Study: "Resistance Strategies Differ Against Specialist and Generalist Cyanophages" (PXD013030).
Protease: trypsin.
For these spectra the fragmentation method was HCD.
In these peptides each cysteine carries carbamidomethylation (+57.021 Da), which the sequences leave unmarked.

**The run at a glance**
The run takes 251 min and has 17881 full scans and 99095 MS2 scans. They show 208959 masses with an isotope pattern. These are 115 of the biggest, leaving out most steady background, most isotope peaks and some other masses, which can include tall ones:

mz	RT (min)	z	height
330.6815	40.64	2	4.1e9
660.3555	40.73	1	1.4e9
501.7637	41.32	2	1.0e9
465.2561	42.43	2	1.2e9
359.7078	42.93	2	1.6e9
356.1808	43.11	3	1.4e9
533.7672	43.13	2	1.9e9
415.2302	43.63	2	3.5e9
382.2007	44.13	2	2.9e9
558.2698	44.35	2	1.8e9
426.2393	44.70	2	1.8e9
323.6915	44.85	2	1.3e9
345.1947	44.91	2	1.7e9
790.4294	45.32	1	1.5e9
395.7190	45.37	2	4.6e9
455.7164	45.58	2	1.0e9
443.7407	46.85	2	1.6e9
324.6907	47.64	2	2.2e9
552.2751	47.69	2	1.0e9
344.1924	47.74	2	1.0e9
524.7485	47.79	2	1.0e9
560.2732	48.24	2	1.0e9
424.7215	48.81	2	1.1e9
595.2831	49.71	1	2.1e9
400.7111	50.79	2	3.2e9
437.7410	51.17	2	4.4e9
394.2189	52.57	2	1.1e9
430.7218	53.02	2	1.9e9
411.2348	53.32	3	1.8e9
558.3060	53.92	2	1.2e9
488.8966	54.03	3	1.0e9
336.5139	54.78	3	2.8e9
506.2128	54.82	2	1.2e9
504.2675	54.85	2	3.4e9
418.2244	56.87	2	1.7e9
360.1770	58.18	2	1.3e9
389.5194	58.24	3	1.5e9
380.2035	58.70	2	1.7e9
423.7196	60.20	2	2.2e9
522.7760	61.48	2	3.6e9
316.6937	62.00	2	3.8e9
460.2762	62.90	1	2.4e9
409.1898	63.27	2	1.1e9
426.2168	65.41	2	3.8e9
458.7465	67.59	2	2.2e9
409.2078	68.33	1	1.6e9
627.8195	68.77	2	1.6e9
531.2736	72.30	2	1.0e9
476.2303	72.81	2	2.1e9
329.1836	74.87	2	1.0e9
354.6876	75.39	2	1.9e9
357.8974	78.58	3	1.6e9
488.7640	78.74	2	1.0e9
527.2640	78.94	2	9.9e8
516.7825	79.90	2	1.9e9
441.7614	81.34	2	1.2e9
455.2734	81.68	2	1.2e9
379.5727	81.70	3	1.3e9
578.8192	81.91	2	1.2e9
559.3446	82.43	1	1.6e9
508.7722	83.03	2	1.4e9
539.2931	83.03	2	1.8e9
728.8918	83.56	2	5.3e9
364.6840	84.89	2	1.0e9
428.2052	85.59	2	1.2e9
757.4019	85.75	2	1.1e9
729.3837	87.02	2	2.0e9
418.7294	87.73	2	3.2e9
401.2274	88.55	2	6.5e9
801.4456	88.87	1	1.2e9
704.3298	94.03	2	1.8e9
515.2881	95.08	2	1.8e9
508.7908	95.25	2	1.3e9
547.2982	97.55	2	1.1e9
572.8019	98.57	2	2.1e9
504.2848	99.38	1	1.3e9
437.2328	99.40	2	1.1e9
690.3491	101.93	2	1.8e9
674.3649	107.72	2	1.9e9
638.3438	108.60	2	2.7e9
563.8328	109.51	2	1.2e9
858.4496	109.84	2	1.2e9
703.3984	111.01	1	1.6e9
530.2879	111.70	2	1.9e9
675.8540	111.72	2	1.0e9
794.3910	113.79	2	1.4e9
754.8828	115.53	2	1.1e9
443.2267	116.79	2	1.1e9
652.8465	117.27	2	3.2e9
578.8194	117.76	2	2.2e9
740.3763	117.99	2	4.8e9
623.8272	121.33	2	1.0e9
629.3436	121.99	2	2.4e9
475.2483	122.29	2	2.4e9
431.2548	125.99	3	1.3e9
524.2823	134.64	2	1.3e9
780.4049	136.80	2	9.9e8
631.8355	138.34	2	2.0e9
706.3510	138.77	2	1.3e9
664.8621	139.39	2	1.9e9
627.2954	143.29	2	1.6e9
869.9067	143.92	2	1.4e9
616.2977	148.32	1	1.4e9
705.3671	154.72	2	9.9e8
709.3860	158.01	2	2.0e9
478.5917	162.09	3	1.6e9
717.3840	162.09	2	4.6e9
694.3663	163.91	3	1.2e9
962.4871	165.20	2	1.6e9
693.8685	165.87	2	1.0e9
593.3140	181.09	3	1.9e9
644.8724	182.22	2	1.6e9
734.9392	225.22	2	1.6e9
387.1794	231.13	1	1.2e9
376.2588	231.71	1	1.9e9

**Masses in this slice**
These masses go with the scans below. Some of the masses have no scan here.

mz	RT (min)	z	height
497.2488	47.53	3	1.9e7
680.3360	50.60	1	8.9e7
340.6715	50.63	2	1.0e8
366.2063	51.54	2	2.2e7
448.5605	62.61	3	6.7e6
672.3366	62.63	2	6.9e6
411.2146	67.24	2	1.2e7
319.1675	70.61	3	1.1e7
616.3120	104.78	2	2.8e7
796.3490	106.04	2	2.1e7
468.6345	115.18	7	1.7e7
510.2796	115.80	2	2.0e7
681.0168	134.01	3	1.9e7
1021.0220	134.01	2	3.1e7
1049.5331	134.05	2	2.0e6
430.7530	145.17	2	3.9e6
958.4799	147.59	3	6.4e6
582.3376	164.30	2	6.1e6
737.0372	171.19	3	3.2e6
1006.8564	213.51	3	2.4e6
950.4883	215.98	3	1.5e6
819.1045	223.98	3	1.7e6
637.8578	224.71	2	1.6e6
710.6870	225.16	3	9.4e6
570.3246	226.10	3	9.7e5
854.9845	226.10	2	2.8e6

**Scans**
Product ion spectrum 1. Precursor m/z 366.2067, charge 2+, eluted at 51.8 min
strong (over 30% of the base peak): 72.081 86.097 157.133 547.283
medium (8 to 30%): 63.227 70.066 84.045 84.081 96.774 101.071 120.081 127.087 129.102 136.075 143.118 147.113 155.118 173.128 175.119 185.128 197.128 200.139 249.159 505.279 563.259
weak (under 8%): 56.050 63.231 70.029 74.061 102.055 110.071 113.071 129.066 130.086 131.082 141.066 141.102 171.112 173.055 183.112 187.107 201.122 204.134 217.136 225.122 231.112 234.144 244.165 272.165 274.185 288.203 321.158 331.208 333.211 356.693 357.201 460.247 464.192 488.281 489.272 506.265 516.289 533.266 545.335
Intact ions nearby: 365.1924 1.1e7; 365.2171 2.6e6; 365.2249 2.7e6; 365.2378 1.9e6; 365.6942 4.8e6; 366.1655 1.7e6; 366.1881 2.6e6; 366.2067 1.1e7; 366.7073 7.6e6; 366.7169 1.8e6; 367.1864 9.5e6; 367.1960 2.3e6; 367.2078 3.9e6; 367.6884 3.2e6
Best candidate: ALSEGVR (95%)
Labelled peaks: 72.081 immonium V, 84.045 immonium E-18, 86.097 immonium L/I, 102.055 immonium E, 157.133 a2, 175.119 y1, 185.128 b2, 244.165 a3, 274.185 y2, 331.208 y3, 357.201 precursor-18^2, 460.247 y4, 547.283 y5

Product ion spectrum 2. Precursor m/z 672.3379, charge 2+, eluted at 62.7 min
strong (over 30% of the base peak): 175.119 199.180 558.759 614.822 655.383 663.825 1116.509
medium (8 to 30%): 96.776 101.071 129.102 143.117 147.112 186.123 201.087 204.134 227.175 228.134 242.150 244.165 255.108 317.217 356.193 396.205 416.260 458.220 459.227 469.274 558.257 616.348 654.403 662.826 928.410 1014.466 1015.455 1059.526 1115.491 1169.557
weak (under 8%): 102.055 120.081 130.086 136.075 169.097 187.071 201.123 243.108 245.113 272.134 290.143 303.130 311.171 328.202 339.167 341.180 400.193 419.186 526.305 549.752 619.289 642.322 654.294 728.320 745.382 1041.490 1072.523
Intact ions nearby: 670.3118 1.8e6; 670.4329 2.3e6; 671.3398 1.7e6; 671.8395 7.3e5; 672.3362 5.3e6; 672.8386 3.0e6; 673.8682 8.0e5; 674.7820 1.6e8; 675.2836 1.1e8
Best candidate: DRQQAEAELQR (99%)
Labelled peaks: 101.071 immonium Q, 102.055 immonium E, 175.119 y1, 255.108 b2-17, 272.134 b2, 400.193 b3, 416.260 y3, 614.822 y10^2, 616.348 y5, 663.825 precursor-17^2, 728.320 b6, 745.382 y6, 928.410 b8, 1041.490 b9, 1072.523 y9, 1169.557 b10

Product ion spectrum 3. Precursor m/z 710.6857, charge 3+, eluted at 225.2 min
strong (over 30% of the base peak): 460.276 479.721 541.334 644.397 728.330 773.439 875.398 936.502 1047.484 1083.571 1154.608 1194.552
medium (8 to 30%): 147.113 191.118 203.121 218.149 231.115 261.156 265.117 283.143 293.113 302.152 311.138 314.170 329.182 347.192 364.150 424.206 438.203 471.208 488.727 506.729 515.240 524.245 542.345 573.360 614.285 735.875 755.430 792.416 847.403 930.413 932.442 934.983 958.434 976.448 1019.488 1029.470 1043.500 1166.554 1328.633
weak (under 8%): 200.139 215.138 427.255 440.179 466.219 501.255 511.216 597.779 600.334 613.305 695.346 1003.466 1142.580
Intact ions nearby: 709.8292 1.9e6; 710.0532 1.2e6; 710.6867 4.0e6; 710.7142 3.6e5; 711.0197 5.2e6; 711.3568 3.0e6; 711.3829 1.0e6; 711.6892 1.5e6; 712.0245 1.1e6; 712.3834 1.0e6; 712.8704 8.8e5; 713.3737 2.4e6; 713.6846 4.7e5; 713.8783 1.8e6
Best candidate: DGGDRLNFTAFYEALLEAK (99%)
Labelled peaks: 147.113 y1, 200.139 y2-18, 218.149 y2, 265.117 internal YE-28, 283.143 internal FY-28, 293.113 internal YE, 311.138 internal FY, 314.170 internal EAL, 329.182 y3-18, 347.192 y3, 364.150 internal YEA, 427.255 internal EALL, 438.203 b8^2, 440.179 internal FYE, 460.276 y4, 479.721 b9-18^2, 488.727 b9^2, 511.216 internal AFYE, 515.240 b10-18^2, 524.245 b10^2, 573.360 y5, 597.779 b11^2, 614.285 b6, 644.397 y6, 728.330 b7, 755.430 y7-18, 773.439 y7, 847.403 a8, 875.398 b8, 936.502 y8, 958.434 b9-18, 976.448 b9, 1019.488 a10, 1029.470 b10-18, 1047.484 b10, 1083.571 y9, 1154.608 y10, 1166.554 a11, 1194.552 b11

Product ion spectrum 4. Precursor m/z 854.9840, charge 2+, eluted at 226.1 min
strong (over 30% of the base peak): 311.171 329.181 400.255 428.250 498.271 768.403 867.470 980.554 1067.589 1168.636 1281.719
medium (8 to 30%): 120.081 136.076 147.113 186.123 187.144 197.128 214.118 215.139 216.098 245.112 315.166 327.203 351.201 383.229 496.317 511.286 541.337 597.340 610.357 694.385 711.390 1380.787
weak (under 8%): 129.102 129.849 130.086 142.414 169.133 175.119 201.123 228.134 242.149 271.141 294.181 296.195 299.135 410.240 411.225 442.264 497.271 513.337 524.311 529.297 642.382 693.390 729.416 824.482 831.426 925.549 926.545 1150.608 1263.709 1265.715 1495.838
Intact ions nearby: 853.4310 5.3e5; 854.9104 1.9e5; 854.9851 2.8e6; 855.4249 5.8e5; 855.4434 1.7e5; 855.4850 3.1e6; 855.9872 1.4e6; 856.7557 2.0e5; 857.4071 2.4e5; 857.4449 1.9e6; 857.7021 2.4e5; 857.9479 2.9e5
Best candidate: ITNVLTSLVGNVFGFK (99%)
Labelled peaks: 120.081 immonium F, 129.102 y1-18, 130.086 y1-17, 147.113 y1, 186.123 internal NV-28, 187.144 a2, 197.128 b2-18, 201.123 internal SL, 214.118 internal NV, 215.139 b2, 216.098 internal TN, 271.141 internal VGN, 294.181 y2, 311.171 b3-18, 315.166 internal TNV, 327.203 internal NVL, 329.181 b3, 351.201 y3, 400.255 a4, 410.240 b4-18, 411.225 b4-17, 428.250 b4, 498.271 y4, 513.337 a5, 524.311 b5-17, 541.337 b5, 597.340 y5, 642.382 b6, 729.416 b7, 768.403 y7, 824.482 b8-18, 867.470 y8, 980.554 y9, 1067.589 y10, 1168.636 y11, 1263.709 y12-18, 1281.719 y12, 1380.787 y13

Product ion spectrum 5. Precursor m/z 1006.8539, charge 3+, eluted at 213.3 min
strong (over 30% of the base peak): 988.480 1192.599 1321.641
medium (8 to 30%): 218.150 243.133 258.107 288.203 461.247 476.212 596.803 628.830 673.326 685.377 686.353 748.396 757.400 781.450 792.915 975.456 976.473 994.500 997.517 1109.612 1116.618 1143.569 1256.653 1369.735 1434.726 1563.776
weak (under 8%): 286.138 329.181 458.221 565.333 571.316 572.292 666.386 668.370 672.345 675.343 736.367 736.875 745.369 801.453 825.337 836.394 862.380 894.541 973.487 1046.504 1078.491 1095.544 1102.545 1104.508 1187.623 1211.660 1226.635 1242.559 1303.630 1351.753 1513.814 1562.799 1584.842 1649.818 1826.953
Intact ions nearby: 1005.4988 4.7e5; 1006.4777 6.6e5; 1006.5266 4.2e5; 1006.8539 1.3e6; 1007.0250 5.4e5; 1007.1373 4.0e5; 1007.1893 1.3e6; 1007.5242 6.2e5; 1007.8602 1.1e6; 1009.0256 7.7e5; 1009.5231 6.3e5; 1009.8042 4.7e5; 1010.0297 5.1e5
Best candidate: FAEQPIKEEALLSGALEPTNEWYAIAK (99%)
Labelled peaks: 218.150 y2, 243.133 internal LE, 258.107 internal EQ, 329.181 internal LSGA, 458.221 internal KEEA, 476.212 b4, 565.333 y5, 572.292 b10^2, 596.803 y10^2, 628.830 b11^2, 685.377 b12^2, 686.353 b6, 748.396 b14-18^2, 757.400 b14^2, 792.915 b15^2, 994.500 y8, 1095.544 y9, 1143.569 b10, 1192.599 y10, 1256.653 b11, 1303.630 y11-18, 1321.641 y11, 1369.735 b12, 1434.726 y12, 1562.799 y14, 1584.842 b15, 1649.818 y15, 1826.953 b17

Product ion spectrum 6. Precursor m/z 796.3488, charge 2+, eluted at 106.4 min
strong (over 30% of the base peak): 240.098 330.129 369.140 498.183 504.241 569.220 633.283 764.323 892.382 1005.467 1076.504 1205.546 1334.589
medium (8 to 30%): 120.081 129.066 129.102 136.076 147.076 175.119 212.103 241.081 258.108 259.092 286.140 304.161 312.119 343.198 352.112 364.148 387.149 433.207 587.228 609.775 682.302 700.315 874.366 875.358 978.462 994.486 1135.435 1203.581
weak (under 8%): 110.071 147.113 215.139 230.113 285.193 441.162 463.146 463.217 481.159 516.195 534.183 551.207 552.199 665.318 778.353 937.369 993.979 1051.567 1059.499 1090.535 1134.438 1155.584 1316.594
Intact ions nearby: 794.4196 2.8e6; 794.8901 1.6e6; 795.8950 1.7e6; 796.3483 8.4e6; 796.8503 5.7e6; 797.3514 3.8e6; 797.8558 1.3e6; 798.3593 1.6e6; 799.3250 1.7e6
Best candidate: EQEEALQMEAEER (99%)
Labelled peaks: 175.119 y1, 230.113 a2, 240.098 b2-18, 241.081 b2-17, 258.108 b2, 259.092 internal EE, 304.161 y2, 312.119 internal EEA-18, 330.129 internal EEA, 369.140 b3-18, 387.149 b3, 433.207 y3, 498.183 b4-18, 504.241 y4, 516.195 b4, 569.220 b5-18, 587.228 b5, 633.283 y5, 682.302 b6-18, 700.315 b6, 764.323 y6, 874.366 y7-18, 875.358 y7-17, 892.382 y7, 1005.467 y8, 1076.504 y9, 1205.546 y10, 1334.589 y11

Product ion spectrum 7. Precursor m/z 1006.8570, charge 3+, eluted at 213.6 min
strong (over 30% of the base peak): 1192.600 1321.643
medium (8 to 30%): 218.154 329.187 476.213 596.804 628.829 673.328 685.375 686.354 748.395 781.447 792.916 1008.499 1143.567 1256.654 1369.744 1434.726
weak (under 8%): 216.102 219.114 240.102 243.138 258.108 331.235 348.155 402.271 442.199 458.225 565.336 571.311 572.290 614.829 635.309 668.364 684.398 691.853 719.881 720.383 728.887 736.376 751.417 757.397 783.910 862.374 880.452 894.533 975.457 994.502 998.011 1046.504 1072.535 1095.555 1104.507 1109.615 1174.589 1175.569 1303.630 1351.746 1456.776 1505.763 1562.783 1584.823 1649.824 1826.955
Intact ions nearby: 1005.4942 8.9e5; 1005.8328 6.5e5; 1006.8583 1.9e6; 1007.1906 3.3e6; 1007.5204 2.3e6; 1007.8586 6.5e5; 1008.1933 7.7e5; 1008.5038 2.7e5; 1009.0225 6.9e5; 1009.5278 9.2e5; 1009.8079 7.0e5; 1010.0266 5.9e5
The same precursor as scan 5 and at about the same time. The peaks in common include scan 5's y8, y9, y10, y10^2, y11, y12, y14 and y15.
Best candidate: FAEQPIKEEALLSGALEPTNEWYAIAK (99%)
Labelled peaks: 218.154 y2, 219.114 b2, 258.108 internal EQ, 331.235 y3, 348.155 b3, 402.271 y4, 458.225 internal KEEA, 476.213 b4, 565.336 y5, 572.290 b10^2, 596.804 y10^2, 628.829 b11^2, 668.364 internal PIKEEA, 685.375 b12^2, 686.354 b6, 719.881 b13-18^2, 720.383 b13-17^2, 728.887 b13^2, 748.395 b14-18^2, 751.417 y6, 757.397 b14^2, 783.910 b15-18^2, 792.916 b15^2, 880.452 y7, 994.502 y8, 1072.535 b9, 1095.555 y9, 1143.567 b10, 1174.589 y10-18, 1175.569 y10-17, 1192.600 y10, 1256.654 b11, 1303.630 y11-18, 1321.643 y11, 1369.744 b12, 1434.726 y12, 1456.776 b13, 1505.763 y13, 1562.783 y14, 1584.823 b15, 1649.824 y15, 1826.955 b17

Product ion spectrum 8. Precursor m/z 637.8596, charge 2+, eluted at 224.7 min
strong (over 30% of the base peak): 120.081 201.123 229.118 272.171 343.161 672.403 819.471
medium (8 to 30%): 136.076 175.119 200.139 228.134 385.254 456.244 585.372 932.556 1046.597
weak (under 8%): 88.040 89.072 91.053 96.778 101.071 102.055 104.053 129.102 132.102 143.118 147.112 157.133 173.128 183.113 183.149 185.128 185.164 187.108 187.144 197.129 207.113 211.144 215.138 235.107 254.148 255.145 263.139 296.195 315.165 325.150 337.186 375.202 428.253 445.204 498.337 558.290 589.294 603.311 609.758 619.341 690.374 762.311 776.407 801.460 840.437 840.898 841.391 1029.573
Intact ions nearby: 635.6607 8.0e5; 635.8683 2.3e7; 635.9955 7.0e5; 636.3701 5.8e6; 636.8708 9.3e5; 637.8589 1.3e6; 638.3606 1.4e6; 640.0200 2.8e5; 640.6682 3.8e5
Best candidate: DLNLFSSLLPR (99%)
Labelled peaks: 88.040 a1, 120.081 immonium F, 175.119 y1, 183.149 internal LP-28, 200.139 internal LN-28, 201.123 a2, 207.113 internal FS-28, 211.144 internal LP, 228.134 internal LN, 229.118 b2, 235.107 internal FS, 255.145 y2-17, 272.171 y2, 315.165 a3, 325.150 b3-18, 343.161 b3, 375.202 internal NLF, 385.254 y3, 428.253 a4, 456.244 b4, 498.337 y4, 585.372 y5, 603.311 b5, 672.403 y6, 801.460 y7-18, 819.471 y7, 932.556 y8, 1029.573 y9-17, 1046.597 y9

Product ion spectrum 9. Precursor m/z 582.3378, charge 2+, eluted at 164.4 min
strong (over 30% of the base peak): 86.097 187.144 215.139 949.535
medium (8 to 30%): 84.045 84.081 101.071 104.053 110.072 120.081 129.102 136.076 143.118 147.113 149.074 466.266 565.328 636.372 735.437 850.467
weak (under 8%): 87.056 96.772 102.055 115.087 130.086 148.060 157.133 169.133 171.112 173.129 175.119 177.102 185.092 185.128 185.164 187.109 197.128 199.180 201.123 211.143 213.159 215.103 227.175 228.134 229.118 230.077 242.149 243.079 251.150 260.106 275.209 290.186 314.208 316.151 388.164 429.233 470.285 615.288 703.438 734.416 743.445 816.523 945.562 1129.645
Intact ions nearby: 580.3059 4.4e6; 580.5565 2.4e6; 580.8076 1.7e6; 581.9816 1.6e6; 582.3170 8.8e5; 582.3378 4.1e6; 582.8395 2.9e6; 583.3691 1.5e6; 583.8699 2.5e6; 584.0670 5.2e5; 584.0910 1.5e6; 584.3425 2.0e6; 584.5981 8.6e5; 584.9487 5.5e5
Best candidate: TLVDVGLGYVK (99%)
Labelled peaks: 84.081 immonium K-17, 86.097 immonium L/I, 129.102 y1-18, 130.086 y1-17, 136.076 immonium Y, 143.118 internal GL-28, 147.113 y1, 171.112 internal GL, 185.164 internal LV-28, 187.109 internal VD-28, 187.144 a2, 197.128 b2-18, 213.159 internal LV, 215.103 internal VD, 215.139 b2, 228.134 internal GLG, 314.208 b3, 429.233 b4, 466.266 y4, 636.372 y6, 735.437 y7, 850.467 y8, 949.535 y9

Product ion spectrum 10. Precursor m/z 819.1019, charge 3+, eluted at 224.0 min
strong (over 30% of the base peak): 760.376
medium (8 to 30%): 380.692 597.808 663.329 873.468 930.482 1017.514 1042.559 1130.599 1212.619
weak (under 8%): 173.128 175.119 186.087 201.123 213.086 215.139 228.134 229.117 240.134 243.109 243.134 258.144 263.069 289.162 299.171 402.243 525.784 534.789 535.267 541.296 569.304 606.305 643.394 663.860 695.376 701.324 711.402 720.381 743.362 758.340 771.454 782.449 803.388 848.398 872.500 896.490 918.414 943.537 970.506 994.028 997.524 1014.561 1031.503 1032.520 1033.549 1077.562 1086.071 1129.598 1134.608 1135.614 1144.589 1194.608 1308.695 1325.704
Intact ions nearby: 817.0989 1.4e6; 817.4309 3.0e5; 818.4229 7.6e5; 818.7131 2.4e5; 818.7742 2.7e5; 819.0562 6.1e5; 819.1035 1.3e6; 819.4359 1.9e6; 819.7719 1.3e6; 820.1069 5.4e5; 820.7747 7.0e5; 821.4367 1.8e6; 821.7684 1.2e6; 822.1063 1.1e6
Best candidate: ELIGQGIANTASGLLSGLPGAGATMR (98%)
Labelled peaks: 173.128 internal LS-28, 175.119 y1, 186.087 internal GQ, 201.123 internal LS, 215.139 a2, 240.134 internal SGL-18, 243.109 internal GQG, 243.134 b2, 258.144 internal SGL, 299.171 internal IGQ, 380.692 y8^2, 535.267 y5, 541.296 b5, 606.305 y6, 663.329 y7, 711.402 b7, 760.376 y8, 873.468 y9, 896.490 b9, 930.482 y10, 997.524 b10, 1017.514 y11, 1130.599 y12, 1194.608 b13-18, 1212.619 b13, 1325.704 b14

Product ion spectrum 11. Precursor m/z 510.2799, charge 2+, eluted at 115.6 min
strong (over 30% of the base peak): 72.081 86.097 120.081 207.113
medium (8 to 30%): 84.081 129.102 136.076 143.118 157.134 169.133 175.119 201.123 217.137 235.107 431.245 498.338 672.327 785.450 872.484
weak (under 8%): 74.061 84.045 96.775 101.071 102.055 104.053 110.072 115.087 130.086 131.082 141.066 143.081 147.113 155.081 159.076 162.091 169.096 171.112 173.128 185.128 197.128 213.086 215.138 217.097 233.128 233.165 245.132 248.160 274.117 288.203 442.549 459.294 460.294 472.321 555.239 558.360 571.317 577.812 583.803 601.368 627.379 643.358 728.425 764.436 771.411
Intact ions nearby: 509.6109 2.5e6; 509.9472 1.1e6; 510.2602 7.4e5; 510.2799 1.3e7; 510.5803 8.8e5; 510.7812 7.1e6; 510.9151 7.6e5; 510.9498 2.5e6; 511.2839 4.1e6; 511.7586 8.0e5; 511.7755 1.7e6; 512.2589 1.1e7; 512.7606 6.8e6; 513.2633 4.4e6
Best candidate: FSGTEPLLR (99%)
Labelled peaks: 74.061 immonium T, 84.045 immonium E-18, 86.097 immonium L/I, 102.055 immonium E, 120.081 immonium F, 131.082 internal GT-28, 141.066 internal GT-18, 159.076 internal GT, 175.119 y1, 207.113 a2, 217.097 b2-18, 235.107 b2, 274.117 b3-18, 288.203 y2, 498.338 y4, 627.379 y5, 728.425 y6, 785.450 y7, 872.484 y8

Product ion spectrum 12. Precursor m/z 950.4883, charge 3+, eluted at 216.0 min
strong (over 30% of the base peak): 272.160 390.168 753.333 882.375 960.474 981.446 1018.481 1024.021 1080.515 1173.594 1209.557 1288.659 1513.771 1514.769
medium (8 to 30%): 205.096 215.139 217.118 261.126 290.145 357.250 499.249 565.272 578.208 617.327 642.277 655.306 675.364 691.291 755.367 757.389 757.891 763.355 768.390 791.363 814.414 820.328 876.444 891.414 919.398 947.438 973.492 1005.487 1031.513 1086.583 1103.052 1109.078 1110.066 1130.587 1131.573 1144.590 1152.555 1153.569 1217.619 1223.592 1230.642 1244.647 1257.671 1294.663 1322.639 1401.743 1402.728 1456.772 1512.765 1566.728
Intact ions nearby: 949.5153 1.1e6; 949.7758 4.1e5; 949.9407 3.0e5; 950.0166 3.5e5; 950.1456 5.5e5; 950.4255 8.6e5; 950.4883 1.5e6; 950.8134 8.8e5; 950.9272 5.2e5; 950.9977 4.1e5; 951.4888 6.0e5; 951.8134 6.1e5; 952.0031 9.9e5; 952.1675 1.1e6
Best candidate: IM(+15.99)EIEGLPDLKLEQAFELTDATAER selected as M+1 (90%)
Labelled peaks: 261.126 b2, 390.168 b3, 763.355 y7, 876.444 y8, 1005.487 y9, 1024.021 y18^2, 1109.078 y20^2, 1152.555 y10, 1173.594 y21^2, 1223.592 y11, 1294.663 y23^2

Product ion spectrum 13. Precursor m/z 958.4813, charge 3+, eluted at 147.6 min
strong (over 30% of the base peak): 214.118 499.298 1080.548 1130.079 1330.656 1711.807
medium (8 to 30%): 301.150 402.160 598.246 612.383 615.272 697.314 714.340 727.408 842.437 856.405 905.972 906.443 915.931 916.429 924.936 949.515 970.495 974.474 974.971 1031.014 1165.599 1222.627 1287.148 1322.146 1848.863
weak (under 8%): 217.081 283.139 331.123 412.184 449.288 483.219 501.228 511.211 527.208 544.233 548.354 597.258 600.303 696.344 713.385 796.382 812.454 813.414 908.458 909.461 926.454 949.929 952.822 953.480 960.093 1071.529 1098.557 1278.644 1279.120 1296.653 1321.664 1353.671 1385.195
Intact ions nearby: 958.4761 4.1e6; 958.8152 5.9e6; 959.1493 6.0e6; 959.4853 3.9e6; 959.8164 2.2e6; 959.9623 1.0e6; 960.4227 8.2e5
Best candidate: NVSENAVVLVHPTCGPTQQDDIPGAVR (99%)
Labelled peaks: 214.118 b2, 217.081 internal SE, 283.139 b3-18, 301.150 b3, 331.123 internal SEN, 402.160 internal SENA, 412.184 b4-18, 449.288 internal VLVH, 499.298 y5, 527.208 b5-17, 544.233 b5, 597.258 b6-18, 598.246 b6-17, 600.303 y11^2, 612.383 y6, 615.272 b6, 697.314 b7-17, 714.340 b7, 727.408 y7, 796.382 b8-17, 813.414 b8, 842.437 y8, 856.405 y16^2, 909.461 b9-17, 915.931 y17-18^2, 916.429 y17-17^2, 924.936 y17^2, 970.495 y9, 974.474 y18^2, 974.971 y18^2+i, 1031.014 y19^2, 1080.548 y20^2, 1098.557 y10, 1130.079 y21^2, 1165.599 y22^2, 1222.627 y23^2, 1278.644 y12-18, 1287.148 y24^2, 1296.653 y12, 1321.664 y25-18^2, 1322.146 y25-17^2, 1330.656 y25^2, 1353.671 y13, 1711.807 y16, 1848.863 y17

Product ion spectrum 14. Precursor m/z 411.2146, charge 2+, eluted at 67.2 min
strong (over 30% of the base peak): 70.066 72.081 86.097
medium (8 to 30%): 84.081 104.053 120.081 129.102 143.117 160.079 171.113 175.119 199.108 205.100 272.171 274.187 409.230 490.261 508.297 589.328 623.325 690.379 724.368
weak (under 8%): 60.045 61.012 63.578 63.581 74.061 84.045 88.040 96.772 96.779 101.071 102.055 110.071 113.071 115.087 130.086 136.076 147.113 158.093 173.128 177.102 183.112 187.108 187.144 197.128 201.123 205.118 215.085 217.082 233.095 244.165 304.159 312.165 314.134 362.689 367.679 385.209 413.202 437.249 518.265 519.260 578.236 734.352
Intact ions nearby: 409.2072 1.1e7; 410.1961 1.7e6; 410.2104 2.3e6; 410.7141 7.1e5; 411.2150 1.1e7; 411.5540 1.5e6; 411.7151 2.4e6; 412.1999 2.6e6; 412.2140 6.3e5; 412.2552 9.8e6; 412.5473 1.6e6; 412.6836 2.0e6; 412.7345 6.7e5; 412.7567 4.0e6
Best candidate: PTDVHPR (99%)
Labelled peaks: 70.066 immonium P, 72.081 immonium V, 74.061 immonium T, 88.040 immonium D, 110.071 immonium H, 158.093 y1-17, 171.113 a2, 175.119 y1, 199.108 b2, 217.082 internal TD, 272.171 y2, 312.165 y5^2, 314.134 b3, 362.689 y6^2, 385.209 a4, 409.230 y3, 413.202 b4, 508.297 y4, 623.325 y5, 724.368 y6

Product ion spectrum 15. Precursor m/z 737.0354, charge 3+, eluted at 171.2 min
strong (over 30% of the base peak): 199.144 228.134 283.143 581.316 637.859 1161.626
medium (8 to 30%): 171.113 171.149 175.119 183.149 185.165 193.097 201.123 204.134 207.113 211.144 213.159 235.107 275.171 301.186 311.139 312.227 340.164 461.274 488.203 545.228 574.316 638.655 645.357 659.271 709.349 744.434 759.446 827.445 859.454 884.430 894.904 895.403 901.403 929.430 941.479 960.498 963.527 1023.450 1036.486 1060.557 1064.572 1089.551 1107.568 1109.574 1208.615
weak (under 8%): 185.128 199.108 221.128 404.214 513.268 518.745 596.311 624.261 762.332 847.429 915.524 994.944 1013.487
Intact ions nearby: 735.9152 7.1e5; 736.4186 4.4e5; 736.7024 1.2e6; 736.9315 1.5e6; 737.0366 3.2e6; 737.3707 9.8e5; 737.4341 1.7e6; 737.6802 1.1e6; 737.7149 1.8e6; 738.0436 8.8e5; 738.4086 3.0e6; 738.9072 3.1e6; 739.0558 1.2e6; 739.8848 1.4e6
Best candidate: VQMEPSTQVTFTDVAGIEGAK selected as M+1 (99%)
Labelled peaks: 201.123 y2-17, 228.134 b2, 275.171 y3, 404.214 y4, 513.268 internal PSTQV, 574.316 y6, 645.357 y7, 859.454 y9, 901.403 b8, 960.498 y10, 1089.551 y11-18, 1107.568 y11, 1208.615 y12

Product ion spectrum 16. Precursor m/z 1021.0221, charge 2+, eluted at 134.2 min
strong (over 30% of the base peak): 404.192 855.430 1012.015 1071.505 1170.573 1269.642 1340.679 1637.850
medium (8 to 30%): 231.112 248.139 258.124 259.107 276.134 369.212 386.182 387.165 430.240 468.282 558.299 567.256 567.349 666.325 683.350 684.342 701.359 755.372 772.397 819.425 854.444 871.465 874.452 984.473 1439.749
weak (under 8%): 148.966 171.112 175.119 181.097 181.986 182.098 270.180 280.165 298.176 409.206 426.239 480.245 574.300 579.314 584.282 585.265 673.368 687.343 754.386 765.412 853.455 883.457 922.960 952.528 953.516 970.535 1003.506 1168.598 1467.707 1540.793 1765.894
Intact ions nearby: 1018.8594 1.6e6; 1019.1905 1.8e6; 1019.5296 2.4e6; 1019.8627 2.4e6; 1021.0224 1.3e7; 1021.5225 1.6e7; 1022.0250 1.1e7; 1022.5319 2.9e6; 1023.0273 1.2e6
Best candidate: QFQPTVAVVSEPAEQPASR (99%)
Labelled peaks: 171.112 internal VA, 175.119 y1, 248.139 a2, 258.124 b2-18, 259.107 b2-17, 270.180 internal VAV, 276.134 b2, 280.165 internal PTV-18, 298.176 internal PTV, 369.212 internal PTVA, 386.182 b3-18, 387.165 b3-17, 404.192 b3, 430.240 y4, 468.282 internal PTVAV, 558.299 y5, 567.349 internal PTVAVV, 584.282 b5-18, 585.265 b5-17, 673.368 a6, 683.350 b6-18, 687.343 y6, 701.359 b6, 754.386 b7-18, 755.372 b7-17, 772.397 b7, 819.425 y16^2, 853.455 b8-18, 854.444 b8-17, 855.430 y8, 871.465 b8, 874.452 y17-18^2, 883.457 y17^2, 952.528 b9-18, 953.516 b9-17, 970.535 b9, 984.473 y9, 1012.015 precursor-18^2, 1071.505 y10, 1168.598 b11-18, 1170.573 y11, 1269.642 y12, 1340.679 y13, 1439.749 y14, 1540.793 y15, 1637.850 y16, 1765.894 y17

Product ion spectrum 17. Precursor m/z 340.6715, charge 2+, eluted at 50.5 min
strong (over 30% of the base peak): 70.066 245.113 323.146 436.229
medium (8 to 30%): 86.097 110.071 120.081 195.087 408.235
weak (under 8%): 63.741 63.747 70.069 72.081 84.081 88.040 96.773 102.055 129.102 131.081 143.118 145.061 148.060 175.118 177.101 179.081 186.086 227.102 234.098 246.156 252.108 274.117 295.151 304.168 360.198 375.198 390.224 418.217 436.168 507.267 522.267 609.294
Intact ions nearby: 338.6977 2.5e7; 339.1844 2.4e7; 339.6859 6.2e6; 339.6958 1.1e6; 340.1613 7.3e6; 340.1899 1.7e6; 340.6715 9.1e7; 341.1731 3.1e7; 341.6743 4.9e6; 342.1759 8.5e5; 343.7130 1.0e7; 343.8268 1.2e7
Best candidate: HGGAIPE (95%)
Labelled peaks: 70.066 immonium P, 86.097 immonium L/I, 102.055 immonium E, 110.071 immonium H, 148.060 y1, 186.086 internal GGA, 195.087 b2, 227.102 y2-18, 234.098 b3-18, 245.113 y2, 252.108 b3, 295.151 a4, 323.146 b4, 408.235 a5, 418.217 b5-18, 436.229 b5

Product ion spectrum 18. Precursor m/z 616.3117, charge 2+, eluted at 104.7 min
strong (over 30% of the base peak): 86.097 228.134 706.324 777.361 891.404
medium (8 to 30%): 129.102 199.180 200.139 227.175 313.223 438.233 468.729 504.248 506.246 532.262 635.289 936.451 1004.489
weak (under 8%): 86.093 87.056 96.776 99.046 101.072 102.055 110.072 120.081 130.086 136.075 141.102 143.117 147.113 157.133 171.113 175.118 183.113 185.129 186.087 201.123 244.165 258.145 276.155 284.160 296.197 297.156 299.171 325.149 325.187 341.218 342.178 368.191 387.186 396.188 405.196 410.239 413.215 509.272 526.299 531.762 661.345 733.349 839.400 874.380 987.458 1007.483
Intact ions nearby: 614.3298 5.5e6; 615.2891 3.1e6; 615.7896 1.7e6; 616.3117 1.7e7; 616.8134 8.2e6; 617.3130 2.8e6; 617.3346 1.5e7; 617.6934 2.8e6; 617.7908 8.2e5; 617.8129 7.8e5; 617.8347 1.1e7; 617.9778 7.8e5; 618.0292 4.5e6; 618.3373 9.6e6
Best candidate: GGLLNAAETEEK (99%)
Labelled peaks: 86.097 immonium L/I, 87.056 a2, 102.055 immonium E, 129.102 y1-18, 130.086 y1-17, 143.117 internal GL-28, 147.113 y1, 171.113 internal GL, 186.087 internal NA, 199.180 internal LL-28, 200.139 a3, 227.175 internal LL, 228.134 b3, 258.145 y2-18, 276.155 y2, 299.171 internal LNA, 313.223 a4, 341.218 b4, 387.186 y3-18, 405.196 y3, 438.233 b5-17, 506.246 y4, 509.272 b6-17, 526.299 b6, 635.289 y5, 706.324 y6, 777.361 y7, 874.380 y8-17, 891.404 y8, 987.458 y9-17, 1004.489 y9

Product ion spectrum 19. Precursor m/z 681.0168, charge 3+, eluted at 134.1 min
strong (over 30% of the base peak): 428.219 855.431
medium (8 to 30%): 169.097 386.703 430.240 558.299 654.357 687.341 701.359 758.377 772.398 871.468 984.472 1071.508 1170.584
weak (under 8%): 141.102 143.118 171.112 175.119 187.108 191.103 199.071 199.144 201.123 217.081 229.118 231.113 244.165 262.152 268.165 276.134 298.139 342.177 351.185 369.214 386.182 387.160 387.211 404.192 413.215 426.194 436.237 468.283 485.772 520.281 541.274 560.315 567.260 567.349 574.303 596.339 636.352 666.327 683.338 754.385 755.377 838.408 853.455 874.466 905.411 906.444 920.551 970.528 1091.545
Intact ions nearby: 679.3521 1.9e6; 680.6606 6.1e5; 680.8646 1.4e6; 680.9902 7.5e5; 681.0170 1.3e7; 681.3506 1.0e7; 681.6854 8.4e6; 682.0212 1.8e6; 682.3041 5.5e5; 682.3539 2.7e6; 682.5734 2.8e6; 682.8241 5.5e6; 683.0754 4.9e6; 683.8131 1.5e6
Same neutral mass as scan 16, in a different charge state and at about the same time. Recurring here: that scan's y1, y4, y5, y6, y8, y9, y10 and y11.
Best candidate: QFQPTVAVVSEPAEQPASR (99%)
Labelled peaks: 141.102 internal PA-28, 143.118 internal VA-28, 169.097 internal PA, 171.112 internal VA, 175.119 y1, 187.108 internal VS, 199.071 internal SE-18, 199.144 internal VV, 201.123 internal TV, 217.081 internal SE, 262.152 y2, 276.134 b2, 298.139 internal EPA, 369.214 internal PTVA, 386.182 b3-18, 404.192 b3, 413.215 y4-17, 428.219 y8^2, 430.240 y4, 468.283 internal PTVAV, 541.274 y5-17, 558.299 y5, 567.349 internal PTVAVV, 687.341 y6, 701.359 b6, 754.385 b7-18, 755.377 b7-17, 758.377 y7, 772.398 b7, 838.408 y8-17, 853.455 b8-18, 855.431 y8, 871.468 b8, 970.528 b9, 984.472 y9, 1071.508 y10, 1170.584 y11

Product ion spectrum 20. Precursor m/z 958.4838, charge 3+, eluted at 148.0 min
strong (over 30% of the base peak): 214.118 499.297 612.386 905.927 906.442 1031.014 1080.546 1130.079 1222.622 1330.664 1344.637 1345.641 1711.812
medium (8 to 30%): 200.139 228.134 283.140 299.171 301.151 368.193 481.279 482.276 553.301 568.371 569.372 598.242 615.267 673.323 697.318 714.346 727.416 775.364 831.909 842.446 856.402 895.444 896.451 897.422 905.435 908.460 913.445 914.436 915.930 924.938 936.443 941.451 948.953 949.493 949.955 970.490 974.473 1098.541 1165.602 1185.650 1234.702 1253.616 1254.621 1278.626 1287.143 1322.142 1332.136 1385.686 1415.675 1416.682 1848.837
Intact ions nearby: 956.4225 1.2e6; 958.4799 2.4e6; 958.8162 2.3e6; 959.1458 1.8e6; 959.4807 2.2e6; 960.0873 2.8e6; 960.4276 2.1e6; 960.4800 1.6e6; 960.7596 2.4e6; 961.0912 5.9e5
Same precursor as scan 13 and at about the same time. Recurring here: scan 13's y18^2, y19^2, y20^2, y21^2, y22^2, y23^2, y24^2 and y25^2.
Best candidate: NVSENAVVLVHPTCGPTQQDDIPGAVR (99%)
Labelled peaks: 214.118 b2, 228.134 internal GAV, 283.140 b3-18, 301.151 b3, 482.276 y5-17, 499.297 y5, 598.242 b6-17, 612.386 y6, 615.267 b6, 697.318 b7-17, 714.346 b7, 727.416 y7, 842.446 y8, 856.402 y16^2, 915.930 y17-18^2, 924.938 y17^2, 970.490 y9, 974.473 y18^2, 1031.014 y19^2, 1080.546 y20^2, 1098.541 y10, 1130.079 y21^2, 1165.602 y22^2, 1222.622 y23^2, 1278.626 y12-18, 1287.143 y24^2, 1322.142 y25-17^2, 1330.664 y25^2, 1711.812 y16, 1848.837 y17

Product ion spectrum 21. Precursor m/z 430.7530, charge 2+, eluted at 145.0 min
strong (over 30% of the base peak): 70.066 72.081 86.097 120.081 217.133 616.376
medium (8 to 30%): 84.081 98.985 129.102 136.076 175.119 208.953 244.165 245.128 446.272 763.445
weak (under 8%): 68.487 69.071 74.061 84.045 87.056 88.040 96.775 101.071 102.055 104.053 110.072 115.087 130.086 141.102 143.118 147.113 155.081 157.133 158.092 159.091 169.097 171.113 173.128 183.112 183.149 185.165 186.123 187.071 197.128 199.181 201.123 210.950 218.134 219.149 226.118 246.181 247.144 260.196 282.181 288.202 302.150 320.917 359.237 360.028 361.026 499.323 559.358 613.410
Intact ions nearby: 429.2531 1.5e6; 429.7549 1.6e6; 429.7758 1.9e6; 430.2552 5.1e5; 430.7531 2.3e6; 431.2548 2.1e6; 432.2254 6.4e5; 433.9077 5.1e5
Best candidate: PFGLSALR (99%)
Labelled peaks: 70.066 immonium P, 86.097 immonium L/I, 120.081 immonium F, 143.118 internal GL-28, 158.092 y1-17, 171.113 internal GL, 173.128 internal LS-28, 175.119 y1, 183.112 internal LS-18, 201.123 internal LS, 217.133 a2, 245.128 b2, 288.202 y2, 302.150 b3, 359.237 y3, 446.272 y4, 559.358 y5, 616.376 y6, 763.445 y7

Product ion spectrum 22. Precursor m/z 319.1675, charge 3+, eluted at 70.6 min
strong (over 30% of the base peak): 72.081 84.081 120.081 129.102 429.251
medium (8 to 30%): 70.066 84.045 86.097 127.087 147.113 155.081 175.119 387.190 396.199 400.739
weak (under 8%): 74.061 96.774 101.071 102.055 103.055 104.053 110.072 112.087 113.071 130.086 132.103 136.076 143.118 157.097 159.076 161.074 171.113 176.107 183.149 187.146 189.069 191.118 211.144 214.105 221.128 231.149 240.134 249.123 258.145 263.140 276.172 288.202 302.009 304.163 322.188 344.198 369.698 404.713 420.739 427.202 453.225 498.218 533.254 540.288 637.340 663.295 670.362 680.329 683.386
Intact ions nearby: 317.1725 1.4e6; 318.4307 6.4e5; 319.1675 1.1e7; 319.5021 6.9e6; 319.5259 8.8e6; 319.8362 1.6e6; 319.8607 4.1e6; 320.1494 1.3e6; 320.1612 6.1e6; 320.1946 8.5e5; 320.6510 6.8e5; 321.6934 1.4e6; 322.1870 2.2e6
Best candidate: FKFEQEK (95%)
Labelled peaks: 74.061 y1^2, 84.045 immonium E-18, 84.081 immonium K-17, 101.071 immonium Q, 102.055 immonium E, 120.081 immonium F, 129.102 y1-18, 130.086 y1-17, 147.113 y1, 258.145 y2-18, 276.172 b2, 387.190 y3-17, 396.199 y6-17^2, 404.713 y6^2, 533.254 y4, 663.295 y5-17, 680.329 b5

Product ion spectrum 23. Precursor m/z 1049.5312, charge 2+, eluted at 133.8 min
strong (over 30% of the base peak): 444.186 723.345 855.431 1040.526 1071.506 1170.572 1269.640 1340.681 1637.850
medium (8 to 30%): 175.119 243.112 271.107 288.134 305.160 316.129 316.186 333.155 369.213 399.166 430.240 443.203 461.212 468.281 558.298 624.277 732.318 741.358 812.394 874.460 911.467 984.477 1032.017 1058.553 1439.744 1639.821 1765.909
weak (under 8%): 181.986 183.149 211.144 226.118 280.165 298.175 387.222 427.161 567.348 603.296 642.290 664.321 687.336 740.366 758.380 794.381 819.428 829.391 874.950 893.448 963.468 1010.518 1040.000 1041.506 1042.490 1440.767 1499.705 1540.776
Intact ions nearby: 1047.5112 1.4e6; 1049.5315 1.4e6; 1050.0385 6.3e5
Best candidate: none found

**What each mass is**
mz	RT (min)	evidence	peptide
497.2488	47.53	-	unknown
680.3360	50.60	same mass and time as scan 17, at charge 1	HGGAIPE
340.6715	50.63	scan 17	HGGAIPE
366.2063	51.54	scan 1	ALSEGVR
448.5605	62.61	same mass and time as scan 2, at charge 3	DRQQAEAELQR
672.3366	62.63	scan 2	DRQQAEAELQR
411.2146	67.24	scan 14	PTDVHPR
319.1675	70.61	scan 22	FKFEQEK
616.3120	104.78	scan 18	GGLLNAAETEEK
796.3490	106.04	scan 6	EQEEALQMEAEER
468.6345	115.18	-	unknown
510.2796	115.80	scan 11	FSGTEPLLR
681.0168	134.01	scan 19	QFQPTVAVVSEPAEQPASR
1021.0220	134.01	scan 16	QFQPTVAVVSEPAEQPASR
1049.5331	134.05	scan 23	unknown
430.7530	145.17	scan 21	PFGLSALR
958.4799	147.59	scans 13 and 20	NVSENAVVLVHPTCGPTQQDDIPGAVR
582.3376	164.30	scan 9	TLVDVGLGYVK
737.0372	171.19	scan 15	VQMEPSTQVTFTDVAGIEGAK selected as M+1
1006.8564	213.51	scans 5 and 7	FAEQPIKEEALLSGALEPTNEWYAIAK
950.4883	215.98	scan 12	IM(+15.99)EIEGLPDLKLEQAFELTDATAER selected as M+1
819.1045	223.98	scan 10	ELIGQGIANTASGLLSGLPGAGATMR
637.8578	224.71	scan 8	DLNLFSSLLPR
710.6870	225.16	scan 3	DGGDRLNFTAFYEALLEAK
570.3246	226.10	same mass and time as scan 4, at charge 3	ITNVLTSLVGNVFGFK
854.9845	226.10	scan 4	ITNVLTSLVGNVFGFK